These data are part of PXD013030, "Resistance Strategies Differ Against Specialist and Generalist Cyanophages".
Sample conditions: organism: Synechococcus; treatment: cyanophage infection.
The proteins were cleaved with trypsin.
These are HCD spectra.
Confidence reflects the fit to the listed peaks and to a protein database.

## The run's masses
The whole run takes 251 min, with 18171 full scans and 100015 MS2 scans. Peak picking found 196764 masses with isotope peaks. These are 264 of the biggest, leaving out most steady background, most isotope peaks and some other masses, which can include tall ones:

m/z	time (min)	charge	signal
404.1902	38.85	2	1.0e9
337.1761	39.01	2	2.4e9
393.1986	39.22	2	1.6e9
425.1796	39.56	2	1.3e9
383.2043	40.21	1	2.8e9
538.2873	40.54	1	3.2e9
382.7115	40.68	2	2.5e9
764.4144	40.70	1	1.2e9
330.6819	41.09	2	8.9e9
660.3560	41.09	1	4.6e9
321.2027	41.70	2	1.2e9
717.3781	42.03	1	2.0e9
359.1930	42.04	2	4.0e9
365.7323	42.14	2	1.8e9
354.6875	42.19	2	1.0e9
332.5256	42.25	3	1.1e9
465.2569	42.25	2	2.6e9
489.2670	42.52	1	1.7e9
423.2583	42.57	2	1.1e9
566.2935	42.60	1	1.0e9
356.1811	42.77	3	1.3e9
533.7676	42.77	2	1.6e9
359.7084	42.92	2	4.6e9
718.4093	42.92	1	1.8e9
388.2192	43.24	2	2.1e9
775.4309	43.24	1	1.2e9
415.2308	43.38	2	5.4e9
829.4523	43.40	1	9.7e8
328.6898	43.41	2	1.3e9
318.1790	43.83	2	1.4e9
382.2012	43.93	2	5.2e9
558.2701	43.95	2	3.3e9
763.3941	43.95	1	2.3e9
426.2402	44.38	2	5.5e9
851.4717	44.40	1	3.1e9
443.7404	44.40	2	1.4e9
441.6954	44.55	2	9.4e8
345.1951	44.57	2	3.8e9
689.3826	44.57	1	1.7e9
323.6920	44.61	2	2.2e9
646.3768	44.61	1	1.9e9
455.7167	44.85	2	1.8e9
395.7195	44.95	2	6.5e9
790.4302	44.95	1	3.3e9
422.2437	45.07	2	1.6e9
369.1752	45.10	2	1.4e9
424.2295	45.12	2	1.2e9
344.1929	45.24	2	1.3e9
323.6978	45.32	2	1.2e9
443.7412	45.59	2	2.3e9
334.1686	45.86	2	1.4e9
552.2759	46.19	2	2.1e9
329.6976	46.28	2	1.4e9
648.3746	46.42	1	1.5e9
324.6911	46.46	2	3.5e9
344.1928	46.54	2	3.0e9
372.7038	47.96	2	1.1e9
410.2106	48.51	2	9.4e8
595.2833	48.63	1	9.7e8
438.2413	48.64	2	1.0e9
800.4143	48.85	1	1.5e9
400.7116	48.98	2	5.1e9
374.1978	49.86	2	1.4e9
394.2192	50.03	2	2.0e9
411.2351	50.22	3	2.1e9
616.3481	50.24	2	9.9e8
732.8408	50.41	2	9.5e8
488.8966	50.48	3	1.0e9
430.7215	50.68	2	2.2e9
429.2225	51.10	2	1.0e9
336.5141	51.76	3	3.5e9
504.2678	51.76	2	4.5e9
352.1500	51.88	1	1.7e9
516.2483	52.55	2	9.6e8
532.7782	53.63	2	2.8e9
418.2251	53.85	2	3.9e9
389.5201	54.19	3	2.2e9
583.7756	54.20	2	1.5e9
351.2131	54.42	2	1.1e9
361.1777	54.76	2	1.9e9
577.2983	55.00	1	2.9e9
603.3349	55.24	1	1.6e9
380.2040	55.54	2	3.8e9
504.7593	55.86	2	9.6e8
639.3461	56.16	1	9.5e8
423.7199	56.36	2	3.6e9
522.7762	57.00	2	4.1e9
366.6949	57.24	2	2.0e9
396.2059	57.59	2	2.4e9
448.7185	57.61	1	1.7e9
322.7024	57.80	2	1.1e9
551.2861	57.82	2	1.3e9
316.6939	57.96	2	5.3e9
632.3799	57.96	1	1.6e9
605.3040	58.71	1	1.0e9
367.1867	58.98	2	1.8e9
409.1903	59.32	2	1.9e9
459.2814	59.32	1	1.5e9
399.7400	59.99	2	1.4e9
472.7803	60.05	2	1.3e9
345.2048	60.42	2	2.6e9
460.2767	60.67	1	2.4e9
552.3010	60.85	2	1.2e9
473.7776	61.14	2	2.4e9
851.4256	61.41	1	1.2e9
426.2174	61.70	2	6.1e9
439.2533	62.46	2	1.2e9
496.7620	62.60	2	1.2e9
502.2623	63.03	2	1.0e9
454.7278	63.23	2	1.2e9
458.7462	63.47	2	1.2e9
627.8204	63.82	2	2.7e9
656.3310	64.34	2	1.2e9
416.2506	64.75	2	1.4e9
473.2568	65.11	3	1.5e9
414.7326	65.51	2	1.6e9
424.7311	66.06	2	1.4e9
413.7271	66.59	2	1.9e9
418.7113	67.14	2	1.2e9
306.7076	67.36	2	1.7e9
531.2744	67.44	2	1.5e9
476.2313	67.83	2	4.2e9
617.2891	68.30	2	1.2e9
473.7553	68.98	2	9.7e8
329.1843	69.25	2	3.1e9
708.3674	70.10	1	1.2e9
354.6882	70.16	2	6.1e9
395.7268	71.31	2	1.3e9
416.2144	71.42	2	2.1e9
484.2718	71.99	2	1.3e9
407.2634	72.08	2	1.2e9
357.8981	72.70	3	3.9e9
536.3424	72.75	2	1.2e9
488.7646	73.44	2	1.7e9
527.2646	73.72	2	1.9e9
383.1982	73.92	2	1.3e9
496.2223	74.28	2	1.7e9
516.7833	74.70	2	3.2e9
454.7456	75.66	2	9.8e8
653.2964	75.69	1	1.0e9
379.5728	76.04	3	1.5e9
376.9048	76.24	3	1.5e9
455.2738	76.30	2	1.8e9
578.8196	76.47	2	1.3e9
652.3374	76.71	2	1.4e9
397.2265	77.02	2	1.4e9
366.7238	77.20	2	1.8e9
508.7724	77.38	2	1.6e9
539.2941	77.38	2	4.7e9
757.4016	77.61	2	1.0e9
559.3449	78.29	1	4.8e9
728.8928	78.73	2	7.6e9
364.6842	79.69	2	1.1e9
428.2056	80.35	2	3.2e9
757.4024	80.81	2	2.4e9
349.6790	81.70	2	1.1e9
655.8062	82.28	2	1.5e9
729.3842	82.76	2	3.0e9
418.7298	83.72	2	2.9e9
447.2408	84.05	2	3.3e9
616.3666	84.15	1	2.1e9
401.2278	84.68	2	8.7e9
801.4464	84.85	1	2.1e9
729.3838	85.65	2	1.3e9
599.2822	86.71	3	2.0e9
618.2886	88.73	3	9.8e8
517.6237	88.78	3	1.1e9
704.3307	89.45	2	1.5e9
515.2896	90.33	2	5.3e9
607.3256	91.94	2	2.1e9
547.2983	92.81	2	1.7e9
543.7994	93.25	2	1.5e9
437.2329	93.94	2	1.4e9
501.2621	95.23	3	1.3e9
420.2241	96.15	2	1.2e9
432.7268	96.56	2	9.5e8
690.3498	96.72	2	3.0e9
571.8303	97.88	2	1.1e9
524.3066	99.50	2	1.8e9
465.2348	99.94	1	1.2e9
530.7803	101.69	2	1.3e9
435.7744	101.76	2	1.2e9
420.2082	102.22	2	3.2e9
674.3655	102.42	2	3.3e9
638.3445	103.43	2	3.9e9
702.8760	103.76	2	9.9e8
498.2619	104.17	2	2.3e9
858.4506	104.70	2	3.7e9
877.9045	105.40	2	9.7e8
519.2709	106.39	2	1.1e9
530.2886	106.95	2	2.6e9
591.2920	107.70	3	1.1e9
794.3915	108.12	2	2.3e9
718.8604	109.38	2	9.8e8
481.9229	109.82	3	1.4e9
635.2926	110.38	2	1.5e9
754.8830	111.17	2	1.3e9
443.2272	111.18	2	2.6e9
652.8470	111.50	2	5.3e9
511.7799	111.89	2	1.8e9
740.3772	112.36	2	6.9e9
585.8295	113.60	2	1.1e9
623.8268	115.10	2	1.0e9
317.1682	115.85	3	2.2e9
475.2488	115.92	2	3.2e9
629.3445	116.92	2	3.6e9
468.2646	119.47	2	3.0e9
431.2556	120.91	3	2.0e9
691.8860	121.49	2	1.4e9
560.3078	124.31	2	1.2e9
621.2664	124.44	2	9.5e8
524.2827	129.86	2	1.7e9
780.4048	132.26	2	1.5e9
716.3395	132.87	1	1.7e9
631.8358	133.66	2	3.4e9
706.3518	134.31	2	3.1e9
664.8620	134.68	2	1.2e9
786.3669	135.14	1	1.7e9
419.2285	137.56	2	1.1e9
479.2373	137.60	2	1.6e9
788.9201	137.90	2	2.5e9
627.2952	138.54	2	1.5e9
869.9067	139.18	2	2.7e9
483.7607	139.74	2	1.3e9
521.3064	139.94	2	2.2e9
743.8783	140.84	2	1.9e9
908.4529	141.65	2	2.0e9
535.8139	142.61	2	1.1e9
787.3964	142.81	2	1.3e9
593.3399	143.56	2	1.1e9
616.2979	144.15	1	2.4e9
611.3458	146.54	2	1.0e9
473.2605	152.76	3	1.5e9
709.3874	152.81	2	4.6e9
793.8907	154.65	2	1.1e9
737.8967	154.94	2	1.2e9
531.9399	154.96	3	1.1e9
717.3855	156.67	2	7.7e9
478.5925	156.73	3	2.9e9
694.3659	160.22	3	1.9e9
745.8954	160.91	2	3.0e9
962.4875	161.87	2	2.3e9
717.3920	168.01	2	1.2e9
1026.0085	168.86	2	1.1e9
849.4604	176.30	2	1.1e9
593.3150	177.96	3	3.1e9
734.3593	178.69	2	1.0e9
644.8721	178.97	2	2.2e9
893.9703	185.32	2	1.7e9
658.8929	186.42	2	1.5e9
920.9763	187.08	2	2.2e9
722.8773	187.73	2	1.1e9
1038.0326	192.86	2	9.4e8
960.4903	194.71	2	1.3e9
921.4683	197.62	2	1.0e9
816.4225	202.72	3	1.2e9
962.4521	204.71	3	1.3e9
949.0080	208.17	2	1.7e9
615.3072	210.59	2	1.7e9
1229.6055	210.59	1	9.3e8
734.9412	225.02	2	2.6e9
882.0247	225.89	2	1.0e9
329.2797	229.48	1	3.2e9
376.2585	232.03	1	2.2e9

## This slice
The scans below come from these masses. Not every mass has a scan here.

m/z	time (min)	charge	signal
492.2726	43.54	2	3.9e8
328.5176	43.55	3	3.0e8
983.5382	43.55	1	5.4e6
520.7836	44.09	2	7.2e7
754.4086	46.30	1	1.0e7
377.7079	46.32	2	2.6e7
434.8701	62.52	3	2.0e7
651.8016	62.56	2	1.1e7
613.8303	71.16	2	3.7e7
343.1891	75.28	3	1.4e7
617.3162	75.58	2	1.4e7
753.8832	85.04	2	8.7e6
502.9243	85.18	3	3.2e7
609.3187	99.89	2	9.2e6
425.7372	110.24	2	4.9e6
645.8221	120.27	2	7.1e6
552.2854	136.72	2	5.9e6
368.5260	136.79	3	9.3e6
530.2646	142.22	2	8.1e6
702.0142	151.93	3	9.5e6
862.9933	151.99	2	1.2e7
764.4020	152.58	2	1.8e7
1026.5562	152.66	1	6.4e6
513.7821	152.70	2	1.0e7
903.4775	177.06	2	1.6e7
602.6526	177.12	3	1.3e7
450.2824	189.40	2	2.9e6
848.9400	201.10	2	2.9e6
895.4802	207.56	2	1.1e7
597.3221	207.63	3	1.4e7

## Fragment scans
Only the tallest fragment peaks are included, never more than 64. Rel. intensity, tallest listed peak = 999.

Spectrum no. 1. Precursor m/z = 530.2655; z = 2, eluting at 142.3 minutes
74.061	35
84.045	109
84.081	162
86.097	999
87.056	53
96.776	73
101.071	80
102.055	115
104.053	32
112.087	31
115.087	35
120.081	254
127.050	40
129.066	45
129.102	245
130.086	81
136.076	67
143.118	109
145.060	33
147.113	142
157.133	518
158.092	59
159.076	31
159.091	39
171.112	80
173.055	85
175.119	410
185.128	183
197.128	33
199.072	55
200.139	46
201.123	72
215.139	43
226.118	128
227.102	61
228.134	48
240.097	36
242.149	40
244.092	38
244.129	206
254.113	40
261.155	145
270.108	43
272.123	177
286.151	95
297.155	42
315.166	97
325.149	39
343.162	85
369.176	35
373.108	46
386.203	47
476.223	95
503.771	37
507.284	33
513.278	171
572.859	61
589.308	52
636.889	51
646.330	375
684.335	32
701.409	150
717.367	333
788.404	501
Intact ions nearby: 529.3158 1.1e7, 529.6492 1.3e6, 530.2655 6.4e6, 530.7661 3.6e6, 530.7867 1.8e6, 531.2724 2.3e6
Peptide call: N(deam)GVAAGLWDR
Conf.: 98%
Fragment annotation: 86.097 is Imm-L/I | 101.071 is int(AG-CO) | 112.087 is Imm-R-NH3 | 129.066 is int(AG) | 143.118 is int(VA-CO) | 145.060 is a2+ | 158.092 is y1-NH3+ | 159.091 is Imm-W | 171.112 is int(VA) | 173.055 is b2+ | 175.119 is y1+ | 228.134 is int(GVA) | 242.149 is int(VAA) | 244.129 is a3+ | 254.113 is b3-H2O+ | 272.123 is b3+ | 315.166 is a4+ | 325.149 is b4-H2O+ | 343.162 is b4+ | 476.223 is y3+ | 589.308 is y4+ | 646.330 is y5+ | 717.367 is y6+ | 788.404 is y7+

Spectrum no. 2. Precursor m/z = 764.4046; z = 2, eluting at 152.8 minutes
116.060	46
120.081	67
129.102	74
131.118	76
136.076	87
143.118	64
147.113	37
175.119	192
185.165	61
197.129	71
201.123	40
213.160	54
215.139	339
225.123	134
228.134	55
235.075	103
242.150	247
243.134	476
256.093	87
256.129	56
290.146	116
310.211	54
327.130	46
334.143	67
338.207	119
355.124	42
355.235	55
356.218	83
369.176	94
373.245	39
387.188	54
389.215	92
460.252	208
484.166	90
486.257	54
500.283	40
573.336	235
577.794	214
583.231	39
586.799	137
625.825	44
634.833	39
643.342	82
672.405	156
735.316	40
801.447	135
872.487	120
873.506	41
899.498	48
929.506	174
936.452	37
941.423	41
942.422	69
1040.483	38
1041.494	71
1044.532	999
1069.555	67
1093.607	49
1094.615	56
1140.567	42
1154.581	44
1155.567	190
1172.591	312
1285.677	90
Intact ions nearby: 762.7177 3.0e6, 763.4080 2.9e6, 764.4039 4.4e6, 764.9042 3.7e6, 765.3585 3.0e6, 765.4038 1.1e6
Peptide call: ELLQN(deam)GAEVLAVDR
Conf.: 99%
Fragment annotation: 175.119 is y1+ | 185.165 is int(VL-CO) | 213.160 is int(VL) | 215.139 is a2+ | 225.123 is b2-H2O+ | 242.150 is int(LQ) | 243.134 is b2+ | 290.146 is y2+ | 338.207 is b3-H2O+ | 355.235 is int(LLQ) | 356.218 is b3+ | 389.215 is y3+ | 460.252 is y4+ | 573.336 is y5+ | 577.794 is y11-H2O++ | 586.799 is y11++ | 634.833 is y12-NH3++ | 643.342 is y12++ | 672.405 is y6+ | 801.447 is y7+ | 872.487 is y8+ | 929.506 is y9+ | 1044.532 is y10+ | 1154.581 is y11-H2O+ | 1155.567 is y11-NH3+ | 1172.591 is y11+ | 1285.677 is y12+

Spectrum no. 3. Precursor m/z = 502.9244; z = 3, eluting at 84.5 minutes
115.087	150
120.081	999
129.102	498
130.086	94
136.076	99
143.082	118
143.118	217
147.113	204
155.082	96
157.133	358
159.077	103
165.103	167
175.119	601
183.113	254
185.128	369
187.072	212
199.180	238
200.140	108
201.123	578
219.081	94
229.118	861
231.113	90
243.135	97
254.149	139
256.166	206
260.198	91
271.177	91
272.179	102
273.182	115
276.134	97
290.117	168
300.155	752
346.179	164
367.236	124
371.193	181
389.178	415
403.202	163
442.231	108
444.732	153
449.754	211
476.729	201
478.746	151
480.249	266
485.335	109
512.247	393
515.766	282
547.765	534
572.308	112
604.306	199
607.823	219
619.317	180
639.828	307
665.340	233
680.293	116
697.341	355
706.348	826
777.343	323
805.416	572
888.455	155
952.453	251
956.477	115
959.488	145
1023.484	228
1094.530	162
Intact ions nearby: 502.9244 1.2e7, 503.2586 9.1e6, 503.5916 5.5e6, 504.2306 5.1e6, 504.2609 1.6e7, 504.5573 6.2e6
Peptide call: IDALAAM(ox)VSDSNKR
Conf.: 99%
Fragment annotation: 115.087 is int(AA-CO) | 143.082 is int(AA) | 157.133 is int(AL-CO) | 159.077 is int(DA-CO) | 175.119 is y1+ | 185.128 is int(AL) | 187.072 is int(DA) | 201.123 is a2+ | 219.081 is int(AM(ox)) | 229.118 is b2+ | 256.166 is int(ALA) | 290.117 is int(AAM(ox)) | 300.155 is b3+ | 371.193 is int(DALA) | 403.202 is int(LAAM(ox)) | 444.732 is y8-CH4SO++ | 476.729 is y8++ | 480.249 is y9-CH4SO++ | 512.247 is y9++ | 515.766 is y10-CH4SO++ | 547.765 is y10++ | 572.308 is y11-CH4SO++ | 604.306 is y11++ | 619.317 is y5+ | 639.828 is y12++ | 665.340 is y13-CH4SO++ | 697.341 is y13++ | 706.348 is y6+ | 805.416 is y7+ | 888.455 is b9+ | 952.453 is y8+ | 959.488 is y9-CH4SO+ | 1023.484 is y9+ | 1094.530 is y10+

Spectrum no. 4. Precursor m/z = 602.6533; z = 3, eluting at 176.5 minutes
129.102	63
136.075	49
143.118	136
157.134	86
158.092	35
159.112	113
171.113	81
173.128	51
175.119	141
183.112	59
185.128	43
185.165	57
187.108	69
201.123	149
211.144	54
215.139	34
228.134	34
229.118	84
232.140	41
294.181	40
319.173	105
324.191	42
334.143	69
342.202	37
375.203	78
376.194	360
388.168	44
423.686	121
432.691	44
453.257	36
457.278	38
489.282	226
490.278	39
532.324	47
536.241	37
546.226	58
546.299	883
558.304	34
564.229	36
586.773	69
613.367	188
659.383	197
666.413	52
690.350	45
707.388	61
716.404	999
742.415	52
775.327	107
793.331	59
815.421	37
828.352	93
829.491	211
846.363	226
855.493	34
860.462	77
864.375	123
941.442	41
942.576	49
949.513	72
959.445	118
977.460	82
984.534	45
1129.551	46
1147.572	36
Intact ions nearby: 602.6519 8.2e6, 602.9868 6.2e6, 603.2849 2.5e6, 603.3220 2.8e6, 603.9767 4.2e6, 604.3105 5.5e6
Peptide call: SVM(ox)TEAGTALLGIGIGSGR
Conf.: 99%
Fragment annotation: 143.118 is int(LG-CO) | 157.134 is int(AL-CO) | 158.092 is y1-NH3+ | 159.112 is a2+ | 171.113 is int(LG) | 175.119 is y1+ | 185.128 is int(AL) | 187.108 is b2+ | 228.134 is int(GIG) | 232.140 is y2+ | 319.173 is y3+ | 334.143 is b3+ | 376.194 is y4+ | 489.282 is y5+ | 536.241 is a5+ | 546.226 is b5-H2O+ | 546.299 is y6+ | 564.229 is b5+ | 659.383 is y7+ | 716.404 is y8+ | 775.327 is b8-H2O+ | 793.331 is b8+ | 829.491 is y9+ | 846.363 is b9-H2O+ | 864.375 is b9+ | 942.576 is y10+ | 959.445 is b10-H2O+ | 977.460 is b10+ | 1129.551 is b12-H2O+ | 1147.572 is b12+

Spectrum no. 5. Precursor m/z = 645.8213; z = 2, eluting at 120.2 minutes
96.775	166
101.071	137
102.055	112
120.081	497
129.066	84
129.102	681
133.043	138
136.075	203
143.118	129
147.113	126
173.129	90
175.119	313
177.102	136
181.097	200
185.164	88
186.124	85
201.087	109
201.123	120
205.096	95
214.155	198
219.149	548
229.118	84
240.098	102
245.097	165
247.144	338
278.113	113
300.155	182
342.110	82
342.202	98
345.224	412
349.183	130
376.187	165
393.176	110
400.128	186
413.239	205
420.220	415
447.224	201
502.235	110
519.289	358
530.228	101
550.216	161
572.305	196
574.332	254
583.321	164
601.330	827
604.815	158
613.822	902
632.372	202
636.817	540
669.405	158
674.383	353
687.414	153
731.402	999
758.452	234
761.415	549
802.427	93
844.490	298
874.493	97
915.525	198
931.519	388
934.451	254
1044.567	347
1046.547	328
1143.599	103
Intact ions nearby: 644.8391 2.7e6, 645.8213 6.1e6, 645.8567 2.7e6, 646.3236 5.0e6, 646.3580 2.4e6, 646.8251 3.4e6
Peptide call: M(ox)PDGIELVASSR
Conf.: 99%
Fragment annotation: 102.055 is Imm-E | 175.119 is y1+ | 181.097 is b2-CH4SO+ | 245.097 is b2+ | 300.155 is int(GIE) | 342.110 is b3-H2O+ | 342.202 is int(ELV) | 349.183 is y3+ | 413.239 is int(GIEL) | 420.220 is y4+ | 502.235 is a5+ | 519.289 is y5+ | 530.228 is b5+ | 572.305 is y11++ | 613.822 is precursor-CH4SO++ | 632.372 is y6+ | 636.817 is precursor-H2O++ | 761.415 is y7+ | 874.493 is y8+ | 931.519 is y9+ | 1046.547 is y10+ | 1143.599 is y11+
Likely also present: FVEALGPTVTTR (2+, m/z 645.86): 247.144 is b2+ | 376.187 is b3+ | 447.224 is b4+ | 674.383 is y6+ | 731.402 is y7+ | 844.490 is y8+ | 915.525 is y9+ | 1044.567 is y10+

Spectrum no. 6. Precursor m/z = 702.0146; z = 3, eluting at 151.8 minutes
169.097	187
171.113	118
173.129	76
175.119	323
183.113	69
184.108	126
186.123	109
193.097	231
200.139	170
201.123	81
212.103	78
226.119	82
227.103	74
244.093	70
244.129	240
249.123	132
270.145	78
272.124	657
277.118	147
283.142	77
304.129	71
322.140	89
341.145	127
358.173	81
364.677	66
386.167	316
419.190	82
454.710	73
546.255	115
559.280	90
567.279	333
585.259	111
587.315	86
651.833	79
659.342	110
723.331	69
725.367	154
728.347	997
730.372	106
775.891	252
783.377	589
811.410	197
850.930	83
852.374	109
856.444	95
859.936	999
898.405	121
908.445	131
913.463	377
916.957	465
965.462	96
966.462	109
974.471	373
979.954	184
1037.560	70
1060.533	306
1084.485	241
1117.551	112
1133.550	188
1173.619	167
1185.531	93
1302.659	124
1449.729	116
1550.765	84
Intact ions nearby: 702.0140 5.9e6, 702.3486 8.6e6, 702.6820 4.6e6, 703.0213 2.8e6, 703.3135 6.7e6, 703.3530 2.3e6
Peptide call: (cam)-VDNPATFELFGKPGHFDR
Conf.: 75%
Lower-ranked matches: another sequence or form [25%]
Fragment annotation: 169.097 is int(PA) | 175.119 is y1+ | 184.108 is int(NP-CO) | 186.123 is int(GK) | 212.103 is int(NP) | 244.129 is a2+ | 249.123 is int(TF) | 270.145 is int(PAT) | 272.124 is b2+ | 277.118 is int(FE) | 283.142 is int(NPA) | 358.173 is a3+ | 364.677 is y6++ | 386.167 is b3+ | 546.255 is int(PATFE) | 587.315 is y10++ | 651.833 is y11++ | 659.342 is int(PATFEL) | 725.367 is y12++ | 728.347 is y6+ | 775.891 is y13++ | 811.410 is y14++ | 850.930 is y15-H2O++ | 856.444 is y7+ | 859.936 is y15++ | 908.445 is y16-NH3++ | 913.463 is y8+ | 916.957 is y16++ | 965.462 is b17++ | 974.471 is y17++ | 1060.533 is y9+ | 1173.619 is y10+ | 1302.659 is y11+ | 1449.729 is y12+ | 1550.765 is y13+

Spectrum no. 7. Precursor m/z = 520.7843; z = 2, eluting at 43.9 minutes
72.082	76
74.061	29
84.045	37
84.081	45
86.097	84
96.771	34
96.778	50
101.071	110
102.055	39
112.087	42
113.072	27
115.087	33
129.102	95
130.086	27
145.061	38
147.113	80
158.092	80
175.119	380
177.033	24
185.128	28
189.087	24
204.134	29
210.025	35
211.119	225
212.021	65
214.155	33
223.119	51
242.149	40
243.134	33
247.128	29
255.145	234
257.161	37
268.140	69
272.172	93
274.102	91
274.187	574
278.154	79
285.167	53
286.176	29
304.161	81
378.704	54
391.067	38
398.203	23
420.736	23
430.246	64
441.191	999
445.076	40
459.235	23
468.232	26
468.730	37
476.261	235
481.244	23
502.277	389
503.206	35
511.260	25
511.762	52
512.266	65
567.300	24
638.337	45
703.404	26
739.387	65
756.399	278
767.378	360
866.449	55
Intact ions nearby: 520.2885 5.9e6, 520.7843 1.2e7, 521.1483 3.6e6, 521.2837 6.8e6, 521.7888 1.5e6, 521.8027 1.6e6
Peptide call: (cam)-ARPNAAEVR
Conf.: 50%
Lower-ranked matches: another sequence or form [50%]
Fragment annotation: 72.082 is Imm-V | 84.045 is Imm-E-H2O | 101.071 is a1+ | 102.055 is Imm-E | 112.087 is Imm-R-NH3 | 158.092 is y1-NH3+ | 175.119 is y1+ | 257.161 is y2-NH3+ | 268.140 is b2-NH3+ | 274.187 is y2+ | 285.167 is b2+ | 378.704 is y7++ | 512.266 is precursor-NH3++ | 567.300 is b5+ | 638.337 is b6+ | 739.387 is a7+ | 756.399 is y7+ | 767.378 is b7+ | 866.449 is b8+

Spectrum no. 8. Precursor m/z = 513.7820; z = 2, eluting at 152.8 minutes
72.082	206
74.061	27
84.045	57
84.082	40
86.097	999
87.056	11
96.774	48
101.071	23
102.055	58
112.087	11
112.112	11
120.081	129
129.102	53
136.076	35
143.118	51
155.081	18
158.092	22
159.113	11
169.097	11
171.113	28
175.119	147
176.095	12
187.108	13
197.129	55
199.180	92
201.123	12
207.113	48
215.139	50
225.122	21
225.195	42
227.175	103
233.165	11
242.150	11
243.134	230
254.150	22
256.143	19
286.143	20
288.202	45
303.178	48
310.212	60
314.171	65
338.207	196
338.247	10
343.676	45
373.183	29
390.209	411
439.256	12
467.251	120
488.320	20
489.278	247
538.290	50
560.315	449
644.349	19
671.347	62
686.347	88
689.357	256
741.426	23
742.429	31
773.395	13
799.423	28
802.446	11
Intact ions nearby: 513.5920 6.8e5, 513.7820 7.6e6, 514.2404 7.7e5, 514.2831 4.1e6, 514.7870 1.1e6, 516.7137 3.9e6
Peptide call: (pyro)-QLLEAVSQR
Conf.: 99%
Fragment annotation: 72.082 is Imm-V | 84.045 is a1+ | 86.097 is Imm-L/I | 101.071 is Imm-Q | 102.055 is Imm-E | 112.087 is Imm-R-NH3 | 143.118 is int(AV-CO) | 158.092 is y1-NH3+ | 159.113 is int(VS-CO) | 169.097 is int(VS-H2O) | 171.113 is int(AV) | 175.119 is y1+ | 187.108 is int(VS) | 197.129 is a2+ | 199.180 is int(LL-CO) | 207.113 is b2-H2O+ | 215.139 is int(LE-CO) | 225.122 is b2+ | 227.175 is int(LL) | 243.134 is int(LE) | 303.178 is y2+ | 310.212 is a3+ | 314.171 is int(LEA) | 338.207 is b3+ | 373.183 is y3-NH3+ | 390.209 is y3+ | 439.256 is a4+ | 467.251 is b4+ | 489.278 is y4+ | 538.290 is b5+ | 560.315 is y5+ | 671.347 is y6-H2O+ | 689.357 is y6+ | 802.446 is y7+

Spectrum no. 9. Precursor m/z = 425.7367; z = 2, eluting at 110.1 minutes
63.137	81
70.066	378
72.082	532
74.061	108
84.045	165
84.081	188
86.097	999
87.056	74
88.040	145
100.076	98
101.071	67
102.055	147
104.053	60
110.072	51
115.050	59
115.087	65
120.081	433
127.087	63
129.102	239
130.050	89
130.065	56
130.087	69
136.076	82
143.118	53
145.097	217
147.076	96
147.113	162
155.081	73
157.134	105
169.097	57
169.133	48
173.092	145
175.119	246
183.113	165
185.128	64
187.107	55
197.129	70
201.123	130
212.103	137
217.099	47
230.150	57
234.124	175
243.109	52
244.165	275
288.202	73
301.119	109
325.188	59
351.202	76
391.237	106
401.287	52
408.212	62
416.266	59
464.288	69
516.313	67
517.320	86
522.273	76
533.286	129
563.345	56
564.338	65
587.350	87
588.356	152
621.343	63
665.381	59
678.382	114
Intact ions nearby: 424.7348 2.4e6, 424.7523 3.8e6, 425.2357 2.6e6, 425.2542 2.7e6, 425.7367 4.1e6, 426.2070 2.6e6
Peptide call: ATDVLGFK
Conf.: 99%
Fragment annotation: 72.082 is Imm-V | 74.061 is Imm-T | 84.081 is Imm-K-NH3 | 86.097 is Imm-L/I | 88.040 is Imm-D | 120.081 is Imm-F | 129.102 is y1-H2O+ | 130.087 is y1-NH3+ | 145.097 is a2+ | 147.113 is y1+ | 155.081 is b2-H2O+ | 173.092 is b2+ | 351.202 is y3+ | 464.288 is y4+ | 678.382 is y6+

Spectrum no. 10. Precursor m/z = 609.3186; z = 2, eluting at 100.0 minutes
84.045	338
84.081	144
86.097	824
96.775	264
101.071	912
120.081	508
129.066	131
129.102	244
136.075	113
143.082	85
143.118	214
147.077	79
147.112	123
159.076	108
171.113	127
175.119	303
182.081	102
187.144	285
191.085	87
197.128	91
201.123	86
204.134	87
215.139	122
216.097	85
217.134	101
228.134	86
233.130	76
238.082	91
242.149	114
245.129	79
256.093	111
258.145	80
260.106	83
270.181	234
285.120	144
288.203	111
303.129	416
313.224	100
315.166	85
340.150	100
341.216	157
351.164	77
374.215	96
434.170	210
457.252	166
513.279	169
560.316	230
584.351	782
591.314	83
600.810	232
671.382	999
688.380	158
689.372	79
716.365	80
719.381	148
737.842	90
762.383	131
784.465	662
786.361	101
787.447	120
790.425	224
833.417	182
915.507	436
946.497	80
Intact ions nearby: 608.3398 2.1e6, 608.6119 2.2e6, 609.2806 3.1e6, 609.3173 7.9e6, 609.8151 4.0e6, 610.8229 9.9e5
Peptide call: SSQMLSPIAQR
Conf.: 99%
Fragment annotation: 84.045 is Imm-Q-NH3 | 86.097 is Imm-L/I | 101.071 is Imm-Q | 147.077 is a2+ | 175.119 is y1+ | 201.123 is int(LS) | 216.097 is int(SQ) | 260.106 is int(QM) | 285.120 is b3-H2O+ | 303.129 is b3+ | 374.215 is y3+ | 434.170 is b4+ | 513.279 is y9-H2O++ | 584.351 is y5+ | 600.810 is precursor-NH3++ | 671.382 is y6+ | 784.465 is y7+ | 915.507 is y8+

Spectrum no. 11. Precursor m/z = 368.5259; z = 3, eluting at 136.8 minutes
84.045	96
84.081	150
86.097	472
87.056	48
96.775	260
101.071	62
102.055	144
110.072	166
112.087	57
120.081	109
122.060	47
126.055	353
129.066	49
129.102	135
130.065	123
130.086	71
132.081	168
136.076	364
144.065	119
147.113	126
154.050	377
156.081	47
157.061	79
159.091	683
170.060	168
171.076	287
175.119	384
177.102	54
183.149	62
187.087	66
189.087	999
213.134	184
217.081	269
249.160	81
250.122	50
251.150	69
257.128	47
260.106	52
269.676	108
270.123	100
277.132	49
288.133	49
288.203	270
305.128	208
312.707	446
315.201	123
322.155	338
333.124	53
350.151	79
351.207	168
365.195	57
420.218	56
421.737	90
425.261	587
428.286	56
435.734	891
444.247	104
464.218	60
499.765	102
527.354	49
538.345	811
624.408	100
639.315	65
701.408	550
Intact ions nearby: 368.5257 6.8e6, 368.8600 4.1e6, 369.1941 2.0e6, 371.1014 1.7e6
Peptide call: SEWYLHLR
Conf.: 99%
Fragment annotation: 84.045 is Imm-E-H2O | 86.097 is Imm-L/I | 102.055 is Imm-E | 110.072 is Imm-H | 112.087 is Imm-R-NH3 | 136.076 is Imm-Y | 159.091 is Imm-W | 175.119 is y1+ | 189.087 is a2+ | 213.134 is y3++ | 217.081 is b2+ | 251.150 is int(LH) | 269.676 is y4++ | 288.203 is y2+ | 322.155 is int(WY-CO) | 350.151 is int(WY) | 351.207 is y5++ | 425.261 is y3+ | 435.734 is y6-NH3++ | 444.247 is y6++ | 499.765 is y7-H2O++ | 538.345 is y4+ | 701.408 is y5+

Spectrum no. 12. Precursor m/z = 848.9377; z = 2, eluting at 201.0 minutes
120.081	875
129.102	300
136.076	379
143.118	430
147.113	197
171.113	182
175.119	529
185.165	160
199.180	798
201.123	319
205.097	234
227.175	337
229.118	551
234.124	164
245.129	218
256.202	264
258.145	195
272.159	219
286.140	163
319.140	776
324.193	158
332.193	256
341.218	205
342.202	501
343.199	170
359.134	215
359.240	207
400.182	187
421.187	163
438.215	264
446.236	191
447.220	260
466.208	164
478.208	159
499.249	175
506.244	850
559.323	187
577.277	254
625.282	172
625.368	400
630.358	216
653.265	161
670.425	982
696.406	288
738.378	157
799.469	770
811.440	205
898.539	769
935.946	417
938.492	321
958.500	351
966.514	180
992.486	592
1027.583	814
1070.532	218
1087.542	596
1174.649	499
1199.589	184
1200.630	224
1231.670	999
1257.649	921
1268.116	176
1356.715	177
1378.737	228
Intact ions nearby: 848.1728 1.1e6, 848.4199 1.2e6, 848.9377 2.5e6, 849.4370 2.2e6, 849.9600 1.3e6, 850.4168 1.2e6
Peptide call: FGNFGFEVEPTIALR
Conf.: 99%
Fragment annotation: 120.081 is Imm-F | 175.119 is y1+ | 205.097 is b2+ | 319.140 is b3+ | 359.240 is y3+ | 438.215 is a4+ | 466.208 is b4+ | 670.425 is y6+ | 738.378 is y13-NH3++ | 799.469 is y7+ | 898.539 is y8+ | 1027.583 is y9+ | 1174.649 is y10+ | 1231.670 is y11+ | 1378.737 is y12+
Likely also present: EVLVGIEFDAPQGPVK (2+, m/z 849.46): 147.113 is y1+ | 229.118 is b2+ | 342.202 is b3+ | 625.368 is y6+ | 696.406 is y7+ | 958.500 is y9+ | 1087.542 is y10+ | 1200.630 is y11+ | 1257.649 is y12+ | 1356.715 is y13+

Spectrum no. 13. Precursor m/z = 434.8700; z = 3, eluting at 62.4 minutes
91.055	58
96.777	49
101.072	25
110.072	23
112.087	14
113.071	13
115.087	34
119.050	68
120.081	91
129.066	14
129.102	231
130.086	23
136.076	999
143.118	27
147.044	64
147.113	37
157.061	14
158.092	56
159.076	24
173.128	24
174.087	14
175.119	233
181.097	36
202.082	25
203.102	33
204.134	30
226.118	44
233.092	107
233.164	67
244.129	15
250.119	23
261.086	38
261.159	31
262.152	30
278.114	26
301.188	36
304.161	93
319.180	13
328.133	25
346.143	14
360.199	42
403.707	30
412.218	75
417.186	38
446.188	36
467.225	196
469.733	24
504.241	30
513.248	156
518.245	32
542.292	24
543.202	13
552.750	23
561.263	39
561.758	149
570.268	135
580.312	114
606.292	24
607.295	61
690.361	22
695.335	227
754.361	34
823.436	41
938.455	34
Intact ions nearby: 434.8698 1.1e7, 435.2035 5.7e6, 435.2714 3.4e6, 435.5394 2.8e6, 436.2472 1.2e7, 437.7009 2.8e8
Peptide call: YNSDKDLYER
Conf.: 99%
Fragment annotation: 112.087 is Imm-R-NH3 | 136.076 is Imm-Y | 158.092 is y1-NH3+ | 174.087 is int(NS-CO) | 175.119 is y1+ | 202.082 is int(NS) | 244.129 is int(DK) | 250.119 is a2+ | 261.086 is b2-NH3+ | 278.114 is b2+ | 304.161 is y2+ | 403.707 is y6-NH3++ | 412.218 is y6++ | 446.188 is int(SDKD) | 467.225 is y3+ | 469.733 is y7++ | 504.241 is y8-H2O++ | 513.248 is y8++ | 561.263 is y9-H2O++ | 561.758 is y9-NH3++ | 570.268 is y9++ | 580.312 is y4+ | 695.335 is y5+ | 823.436 is y6+ | 938.455 is y7+

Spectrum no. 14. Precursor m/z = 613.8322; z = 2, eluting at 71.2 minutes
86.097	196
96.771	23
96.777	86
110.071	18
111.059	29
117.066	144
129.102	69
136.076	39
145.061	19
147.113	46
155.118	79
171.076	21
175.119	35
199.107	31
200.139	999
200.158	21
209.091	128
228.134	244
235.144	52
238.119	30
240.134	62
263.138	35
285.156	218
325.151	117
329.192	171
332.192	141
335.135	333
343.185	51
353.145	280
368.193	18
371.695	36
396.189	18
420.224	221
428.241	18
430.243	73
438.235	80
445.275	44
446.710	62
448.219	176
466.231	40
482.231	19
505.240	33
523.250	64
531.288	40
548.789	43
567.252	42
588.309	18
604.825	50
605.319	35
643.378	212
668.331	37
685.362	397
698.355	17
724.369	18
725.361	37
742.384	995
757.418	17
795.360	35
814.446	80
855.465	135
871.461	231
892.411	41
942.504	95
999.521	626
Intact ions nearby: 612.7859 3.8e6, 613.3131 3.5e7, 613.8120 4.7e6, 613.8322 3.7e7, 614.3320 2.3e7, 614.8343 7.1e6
Peptide call: no peptide assigned

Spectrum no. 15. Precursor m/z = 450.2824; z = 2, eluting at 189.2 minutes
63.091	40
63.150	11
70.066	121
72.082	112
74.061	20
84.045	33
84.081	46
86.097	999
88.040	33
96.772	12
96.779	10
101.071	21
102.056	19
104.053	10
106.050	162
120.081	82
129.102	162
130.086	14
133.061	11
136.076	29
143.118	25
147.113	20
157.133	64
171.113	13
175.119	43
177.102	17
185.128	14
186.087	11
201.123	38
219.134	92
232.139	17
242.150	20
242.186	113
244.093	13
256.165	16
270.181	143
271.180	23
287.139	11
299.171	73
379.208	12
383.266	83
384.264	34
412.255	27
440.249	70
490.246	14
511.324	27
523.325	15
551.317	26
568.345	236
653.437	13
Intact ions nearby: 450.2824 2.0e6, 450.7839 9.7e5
Peptide call: (cam)-VLLQGLLS
Conf.: 70%
Lower-ranked matches: another sequence or form [30%]
Fragment annotation: 72.082 is Imm-V | 84.045 is Imm-Q-NH3 | 86.097 is Imm-L/I | 88.040 is y1-H2O+ | 101.071 is Imm-Q | 106.050 is y1+ | 129.102 is a1+ | 143.118 is int(GL-CO) | 171.113 is int(GL) | 186.087 is int(QG) | 201.123 is y2-H2O+ | 219.134 is y2+ | 242.150 is int(LQ) | 242.186 is a2+ | 270.181 is b2+ | 299.171 is int(LQG) | 383.266 is b3+ | 412.255 is int(LLQG) | 511.324 is b4+ | 551.317 is b5-NH3+ | 568.345 is b5+

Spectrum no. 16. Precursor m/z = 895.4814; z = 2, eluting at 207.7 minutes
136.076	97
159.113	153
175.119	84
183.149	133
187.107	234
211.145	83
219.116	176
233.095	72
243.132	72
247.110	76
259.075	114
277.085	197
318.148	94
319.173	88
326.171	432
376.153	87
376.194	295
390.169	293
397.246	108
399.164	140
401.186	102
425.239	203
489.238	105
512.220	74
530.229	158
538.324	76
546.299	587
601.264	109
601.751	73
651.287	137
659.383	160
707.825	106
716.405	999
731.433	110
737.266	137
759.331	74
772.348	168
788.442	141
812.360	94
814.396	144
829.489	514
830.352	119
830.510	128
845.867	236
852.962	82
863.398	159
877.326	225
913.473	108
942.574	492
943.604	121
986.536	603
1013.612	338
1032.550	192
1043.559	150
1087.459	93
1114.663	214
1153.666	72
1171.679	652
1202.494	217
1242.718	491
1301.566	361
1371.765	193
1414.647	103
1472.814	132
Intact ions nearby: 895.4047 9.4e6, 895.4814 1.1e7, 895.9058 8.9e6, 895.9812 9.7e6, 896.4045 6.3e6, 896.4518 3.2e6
Relative to scan 4, this peptide measures about 15.99 Da lighter. Shared peaks include scan 4's y1+, y3+, y4+, y6+, y7+, y8+, y9+ and y10+. Moved by the same mass: scan 4's b3+ to 318.148.
Peptide call: SVMTEAGTALLGIGIGSGR
Conf.: 99%
Fragment annotation: 159.113 is a2+ | 175.119 is y1+ | 187.107 is b2+ | 233.095 is int(MT) | 318.148 is b3+ | 319.173 is y3+ | 376.194 is y4+ | 401.186 is b4-H2O+ | 530.229 is b5-H2O+ | 546.299 is y6+ | 601.264 is b6-H2O+ | 659.383 is y7+ | 716.405 is y8+ | 759.331 is b8-H2O+ | 829.489 is y9+ | 942.574 is y10+ | 1013.612 is y11+ | 1114.663 is y12+ | 1153.666 is y13-H2O+ | 1171.679 is y13+ | 1242.718 is y14+ | 1371.765 is y15+ | 1472.814 is y16+

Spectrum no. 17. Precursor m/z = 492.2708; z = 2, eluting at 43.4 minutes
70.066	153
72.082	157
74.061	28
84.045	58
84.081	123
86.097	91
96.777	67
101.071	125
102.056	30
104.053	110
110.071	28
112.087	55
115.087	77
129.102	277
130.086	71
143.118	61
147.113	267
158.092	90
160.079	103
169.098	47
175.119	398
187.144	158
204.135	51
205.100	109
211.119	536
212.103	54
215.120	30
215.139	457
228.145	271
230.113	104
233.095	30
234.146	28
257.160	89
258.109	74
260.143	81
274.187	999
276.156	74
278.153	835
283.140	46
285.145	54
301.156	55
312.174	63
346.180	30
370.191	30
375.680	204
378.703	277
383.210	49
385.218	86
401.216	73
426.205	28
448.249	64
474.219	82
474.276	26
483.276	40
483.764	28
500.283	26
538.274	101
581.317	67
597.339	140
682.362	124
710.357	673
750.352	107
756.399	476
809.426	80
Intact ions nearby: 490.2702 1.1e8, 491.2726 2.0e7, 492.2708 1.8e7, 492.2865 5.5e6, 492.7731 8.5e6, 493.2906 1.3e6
Peptide call: ARPNAAEVR
Conf.: 99%
Fragment annotation: 70.066 is Imm-P | 72.082 is Imm-V | 84.045 is Imm-E-H2O | 102.056 is Imm-E | 112.087 is Imm-R-NH3 | 158.092 is y1-NH3+ | 175.119 is y1+ | 211.119 is b2-NH3+ | 212.103 is int(PN) | 228.145 is b2+ | 257.160 is y2-NH3+ | 274.187 is y2+ | 283.140 is int(PNA) | 370.191 is y7-NH3++ | 378.703 is y7++ | 385.218 is y3-H2O+ | 483.764 is precursor-NH3++ | 581.317 is b6+ | 682.362 is a7+ | 710.357 is b7+ | 756.399 is y7+ | 809.426 is b8+

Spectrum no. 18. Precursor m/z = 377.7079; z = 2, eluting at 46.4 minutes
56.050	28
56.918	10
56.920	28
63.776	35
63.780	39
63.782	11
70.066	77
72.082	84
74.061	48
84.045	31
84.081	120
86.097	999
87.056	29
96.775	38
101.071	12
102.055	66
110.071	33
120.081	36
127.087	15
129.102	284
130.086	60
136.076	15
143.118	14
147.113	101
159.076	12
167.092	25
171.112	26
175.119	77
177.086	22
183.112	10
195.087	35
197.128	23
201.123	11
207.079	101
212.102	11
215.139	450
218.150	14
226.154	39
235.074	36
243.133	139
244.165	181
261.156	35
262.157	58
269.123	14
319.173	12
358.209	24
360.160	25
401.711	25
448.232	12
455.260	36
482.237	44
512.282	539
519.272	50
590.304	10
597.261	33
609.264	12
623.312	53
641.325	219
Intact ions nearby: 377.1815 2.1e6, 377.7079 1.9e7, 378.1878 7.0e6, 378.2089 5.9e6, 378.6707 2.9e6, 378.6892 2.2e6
Peptide call: LEGPNPK
Conf.: 99%
Fragment annotation: 70.066 is Imm-P | 84.045 is Imm-E-H2O | 84.081 is Imm-K-NH3 | 86.097 is Imm-L/I | 87.056 is Imm-N | 102.055 is Imm-E | 129.102 is y1-H2O+ | 130.086 is y1-NH3+ | 147.113 is y1+ | 212.102 is int(PN) | 215.139 is a2+ | 226.154 is y2-H2O+ | 243.133 is b2+ | 244.165 is y2+ | 269.123 is int(GPN) | 358.209 is y3+ | 455.260 is y4+ | 512.282 is y5+ | 623.312 is y6-H2O+ | 641.325 is y6+

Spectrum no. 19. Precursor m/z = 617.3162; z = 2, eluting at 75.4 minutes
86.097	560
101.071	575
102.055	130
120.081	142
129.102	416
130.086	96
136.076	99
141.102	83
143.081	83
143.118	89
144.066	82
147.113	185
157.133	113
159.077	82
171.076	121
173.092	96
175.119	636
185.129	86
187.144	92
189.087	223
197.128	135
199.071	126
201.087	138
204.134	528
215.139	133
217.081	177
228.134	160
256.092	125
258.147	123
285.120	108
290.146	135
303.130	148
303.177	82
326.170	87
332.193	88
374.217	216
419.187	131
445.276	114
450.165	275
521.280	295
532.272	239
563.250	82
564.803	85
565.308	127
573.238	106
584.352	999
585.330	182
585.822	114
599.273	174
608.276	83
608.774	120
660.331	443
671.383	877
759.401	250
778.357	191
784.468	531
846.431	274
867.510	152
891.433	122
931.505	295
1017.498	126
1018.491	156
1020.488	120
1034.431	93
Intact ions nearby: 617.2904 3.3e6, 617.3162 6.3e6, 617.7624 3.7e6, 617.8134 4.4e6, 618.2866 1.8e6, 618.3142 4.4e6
Against scan 10, this peptide measures about 16.00 Da heavier. Recurring here: scan 10's b3+, y1+, y3+, y5+, y6+ and y7+. Shifted by that mass: scan 10's b4+ to 450.165, y8+ to 931.505.
Peptide call: SSQM(ox)LSPIAQR
Conf.: 99%
Fragment annotation: 86.097 is Imm-L/I | 101.071 is Imm-Q | 175.119 is y1+ | 285.120 is b3-H2O+ | 303.130 is b3+ | 303.177 is y2+ | 374.217 is y3+ | 450.165 is b4+ | 521.280 is y9-H2O++ | 563.250 is b5+ | 584.352 is y5+ | 671.383 is y6+ | 784.468 is y7+ | 867.510 is y8-CH4SO+ | 931.505 is y8+

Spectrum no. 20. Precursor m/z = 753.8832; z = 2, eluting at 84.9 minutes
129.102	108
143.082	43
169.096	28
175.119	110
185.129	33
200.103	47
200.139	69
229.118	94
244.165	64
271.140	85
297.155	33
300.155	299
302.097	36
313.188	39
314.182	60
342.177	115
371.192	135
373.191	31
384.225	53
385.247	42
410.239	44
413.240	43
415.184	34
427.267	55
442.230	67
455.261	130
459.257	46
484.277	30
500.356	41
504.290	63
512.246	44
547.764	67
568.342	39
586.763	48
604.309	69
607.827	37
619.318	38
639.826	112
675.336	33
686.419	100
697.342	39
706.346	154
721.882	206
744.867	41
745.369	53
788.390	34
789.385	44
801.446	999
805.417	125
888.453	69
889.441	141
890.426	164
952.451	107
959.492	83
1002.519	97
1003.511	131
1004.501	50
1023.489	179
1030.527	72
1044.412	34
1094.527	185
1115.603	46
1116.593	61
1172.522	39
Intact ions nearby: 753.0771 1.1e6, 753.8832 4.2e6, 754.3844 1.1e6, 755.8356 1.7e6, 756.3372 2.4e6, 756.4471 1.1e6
The same neutral mass as scan 3, at another charge and at about the same time. Shared peaks include that scan's y8+, y9+, y9++, y10+, y10++, y11++, y12++ and y13++.
Peptide call: IDALAAM(ox)VSDSNKR
Conf.: 99%
Fragment annotation: 175.119 is y1+ | 229.118 is b2+ | 300.155 is b3+ | 371.192 is int(DALA) | 385.247 is a4+ | 413.240 is b4+ | 484.277 is b5+ | 504.290 is y4+ | 512.246 is y9++ | 547.764 is y10++ | 604.309 is y11++ | 607.827 is y12-CH4SO++ | 619.318 is y5+ | 639.826 is y12++ | 697.342 is y13++ | 706.346 is y6+ | 721.882 is precursor-CH4SO++ | 745.369 is precursor-NH3++ | 788.390 is y7-NH3+ | 805.417 is y7+ | 888.453 is b9+ | 952.451 is y8+ | 959.492 is y9-CH4SO+ | 1023.489 is y9+ | 1030.527 is y10-CH4SO+ | 1094.527 is y10+

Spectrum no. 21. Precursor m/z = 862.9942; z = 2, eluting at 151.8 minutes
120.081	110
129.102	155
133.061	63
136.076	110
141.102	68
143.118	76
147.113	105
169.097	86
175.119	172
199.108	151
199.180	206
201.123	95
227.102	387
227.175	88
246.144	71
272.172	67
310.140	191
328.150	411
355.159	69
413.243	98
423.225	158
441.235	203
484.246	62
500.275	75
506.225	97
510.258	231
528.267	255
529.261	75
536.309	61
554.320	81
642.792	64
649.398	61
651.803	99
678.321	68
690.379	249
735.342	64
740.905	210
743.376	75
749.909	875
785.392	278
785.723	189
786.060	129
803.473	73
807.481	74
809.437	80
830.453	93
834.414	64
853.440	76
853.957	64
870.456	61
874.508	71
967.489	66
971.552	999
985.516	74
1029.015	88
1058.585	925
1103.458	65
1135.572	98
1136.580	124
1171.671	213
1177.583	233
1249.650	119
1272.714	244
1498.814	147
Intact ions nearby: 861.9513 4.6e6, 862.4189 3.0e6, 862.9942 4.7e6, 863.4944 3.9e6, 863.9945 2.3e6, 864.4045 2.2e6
Peptide call: LLPETISPAIGQSASIK
Conf.: 99%
Fragment annotation: 129.102 is y1-H2O+ | 141.102 is int(PA-CO) | 147.113 is y1+ | 169.097 is int(PA) | 199.108 is int(PE-CO) | 199.180 is a2+ | 201.123 is int(IS) | 227.102 is int(PE) | 227.175 is b2+ | 310.140 is int(PET-H2O) | 328.150 is int(PET) | 441.235 is int(LPET) | 528.267 is int(PETIS) | 536.309 is b5-H2O+ | 554.320 is b5+ | 649.398 is b6-H2O+ | 690.379 is y7+ | 740.905 is y15-H2O++ | 749.909 is y15++ | 874.508 is y9+ | 971.552 is y10+ | 1058.585 is y11+ | 1171.671 is y12+ | 1272.714 is y13+ | 1498.814 is y15+

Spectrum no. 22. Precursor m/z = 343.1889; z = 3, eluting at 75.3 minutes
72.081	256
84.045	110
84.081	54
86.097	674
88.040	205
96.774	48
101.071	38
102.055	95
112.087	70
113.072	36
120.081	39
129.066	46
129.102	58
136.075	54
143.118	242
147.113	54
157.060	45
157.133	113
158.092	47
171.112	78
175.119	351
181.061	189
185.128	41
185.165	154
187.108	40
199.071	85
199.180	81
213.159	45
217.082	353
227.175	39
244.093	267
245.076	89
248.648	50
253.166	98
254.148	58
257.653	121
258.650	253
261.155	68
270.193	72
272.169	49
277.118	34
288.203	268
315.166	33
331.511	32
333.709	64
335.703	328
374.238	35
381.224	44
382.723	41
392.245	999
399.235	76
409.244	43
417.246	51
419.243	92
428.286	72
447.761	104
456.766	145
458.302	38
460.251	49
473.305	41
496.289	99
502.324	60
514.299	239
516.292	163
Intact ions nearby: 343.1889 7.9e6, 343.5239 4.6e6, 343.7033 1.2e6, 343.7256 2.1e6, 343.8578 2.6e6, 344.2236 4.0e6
Peptide call: DELRPELR
Conf.: 99%
Fragment annotation: 84.045 is Imm-E-H2O | 86.097 is Imm-L/I | 88.040 is a1+ | 102.055 is Imm-E | 112.087 is Imm-R-NH3 | 158.092 is y1-NH3+ | 175.119 is y1+ | 217.082 is a2+ | 245.076 is b2+ | 248.648 is y4-H2O++ | 257.653 is y4++ | 270.193 is y2-H2O+ | 288.203 is y2+ | 335.703 is y5++ | 392.245 is y6++ | 399.235 is y3-H2O+ | 417.246 is y3+ | 447.761 is y7-H2O++ | 456.766 is y7++ | 496.289 is y4-H2O+ | 514.299 is y4+

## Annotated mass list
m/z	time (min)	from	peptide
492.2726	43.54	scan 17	ARPNAAEVR
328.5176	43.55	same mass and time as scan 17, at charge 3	ARPNAAEVR
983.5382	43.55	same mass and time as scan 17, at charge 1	ARPNAAEVR
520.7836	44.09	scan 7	(cam)-ARPNAAEVR (uncertain)
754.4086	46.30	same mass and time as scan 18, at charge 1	LEGPNPK
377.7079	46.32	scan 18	LEGPNPK
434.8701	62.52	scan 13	YNSDKDLYER
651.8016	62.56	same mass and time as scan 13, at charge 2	YNSDKDLYER
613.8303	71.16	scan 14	no label
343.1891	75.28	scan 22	DELRPELR
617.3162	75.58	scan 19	SSQM(ox)LSPIAQR
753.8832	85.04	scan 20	IDALAAM(ox)VSDSNKR
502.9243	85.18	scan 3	IDALAAM(ox)VSDSNKR
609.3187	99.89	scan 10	SSQMLSPIAQR
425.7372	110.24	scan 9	ATDVLGFK
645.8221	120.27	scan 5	M(ox)PDGIELVASSR
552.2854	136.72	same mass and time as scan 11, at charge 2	SEWYLHLR
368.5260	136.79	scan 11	SEWYLHLR
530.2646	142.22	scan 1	N(deam)GVAAGLWDR
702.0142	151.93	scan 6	(cam)-VDNPATFELFGKPGHFDR (uncertain)
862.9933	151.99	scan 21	LLPETISPAIGQSASIK
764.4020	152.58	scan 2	ELLQN(deam)GAEVLAVDR
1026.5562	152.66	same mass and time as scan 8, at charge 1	(pyro)-QLLEAVSQR
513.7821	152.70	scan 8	(pyro)-QLLEAVSQR
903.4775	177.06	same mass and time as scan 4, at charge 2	SVM(ox)TEAGTALLGIGIGSGR
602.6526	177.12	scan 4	SVM(ox)TEAGTALLGIGIGSGR
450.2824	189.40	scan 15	(cam)-VLLQGLLS (uncertain)
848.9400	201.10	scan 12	FGNFGFEVEPTIALR
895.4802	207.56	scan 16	SVMTEAGTALLGIGIGSGR
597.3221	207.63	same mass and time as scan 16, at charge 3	SVMTEAGTALLGIGIGSGR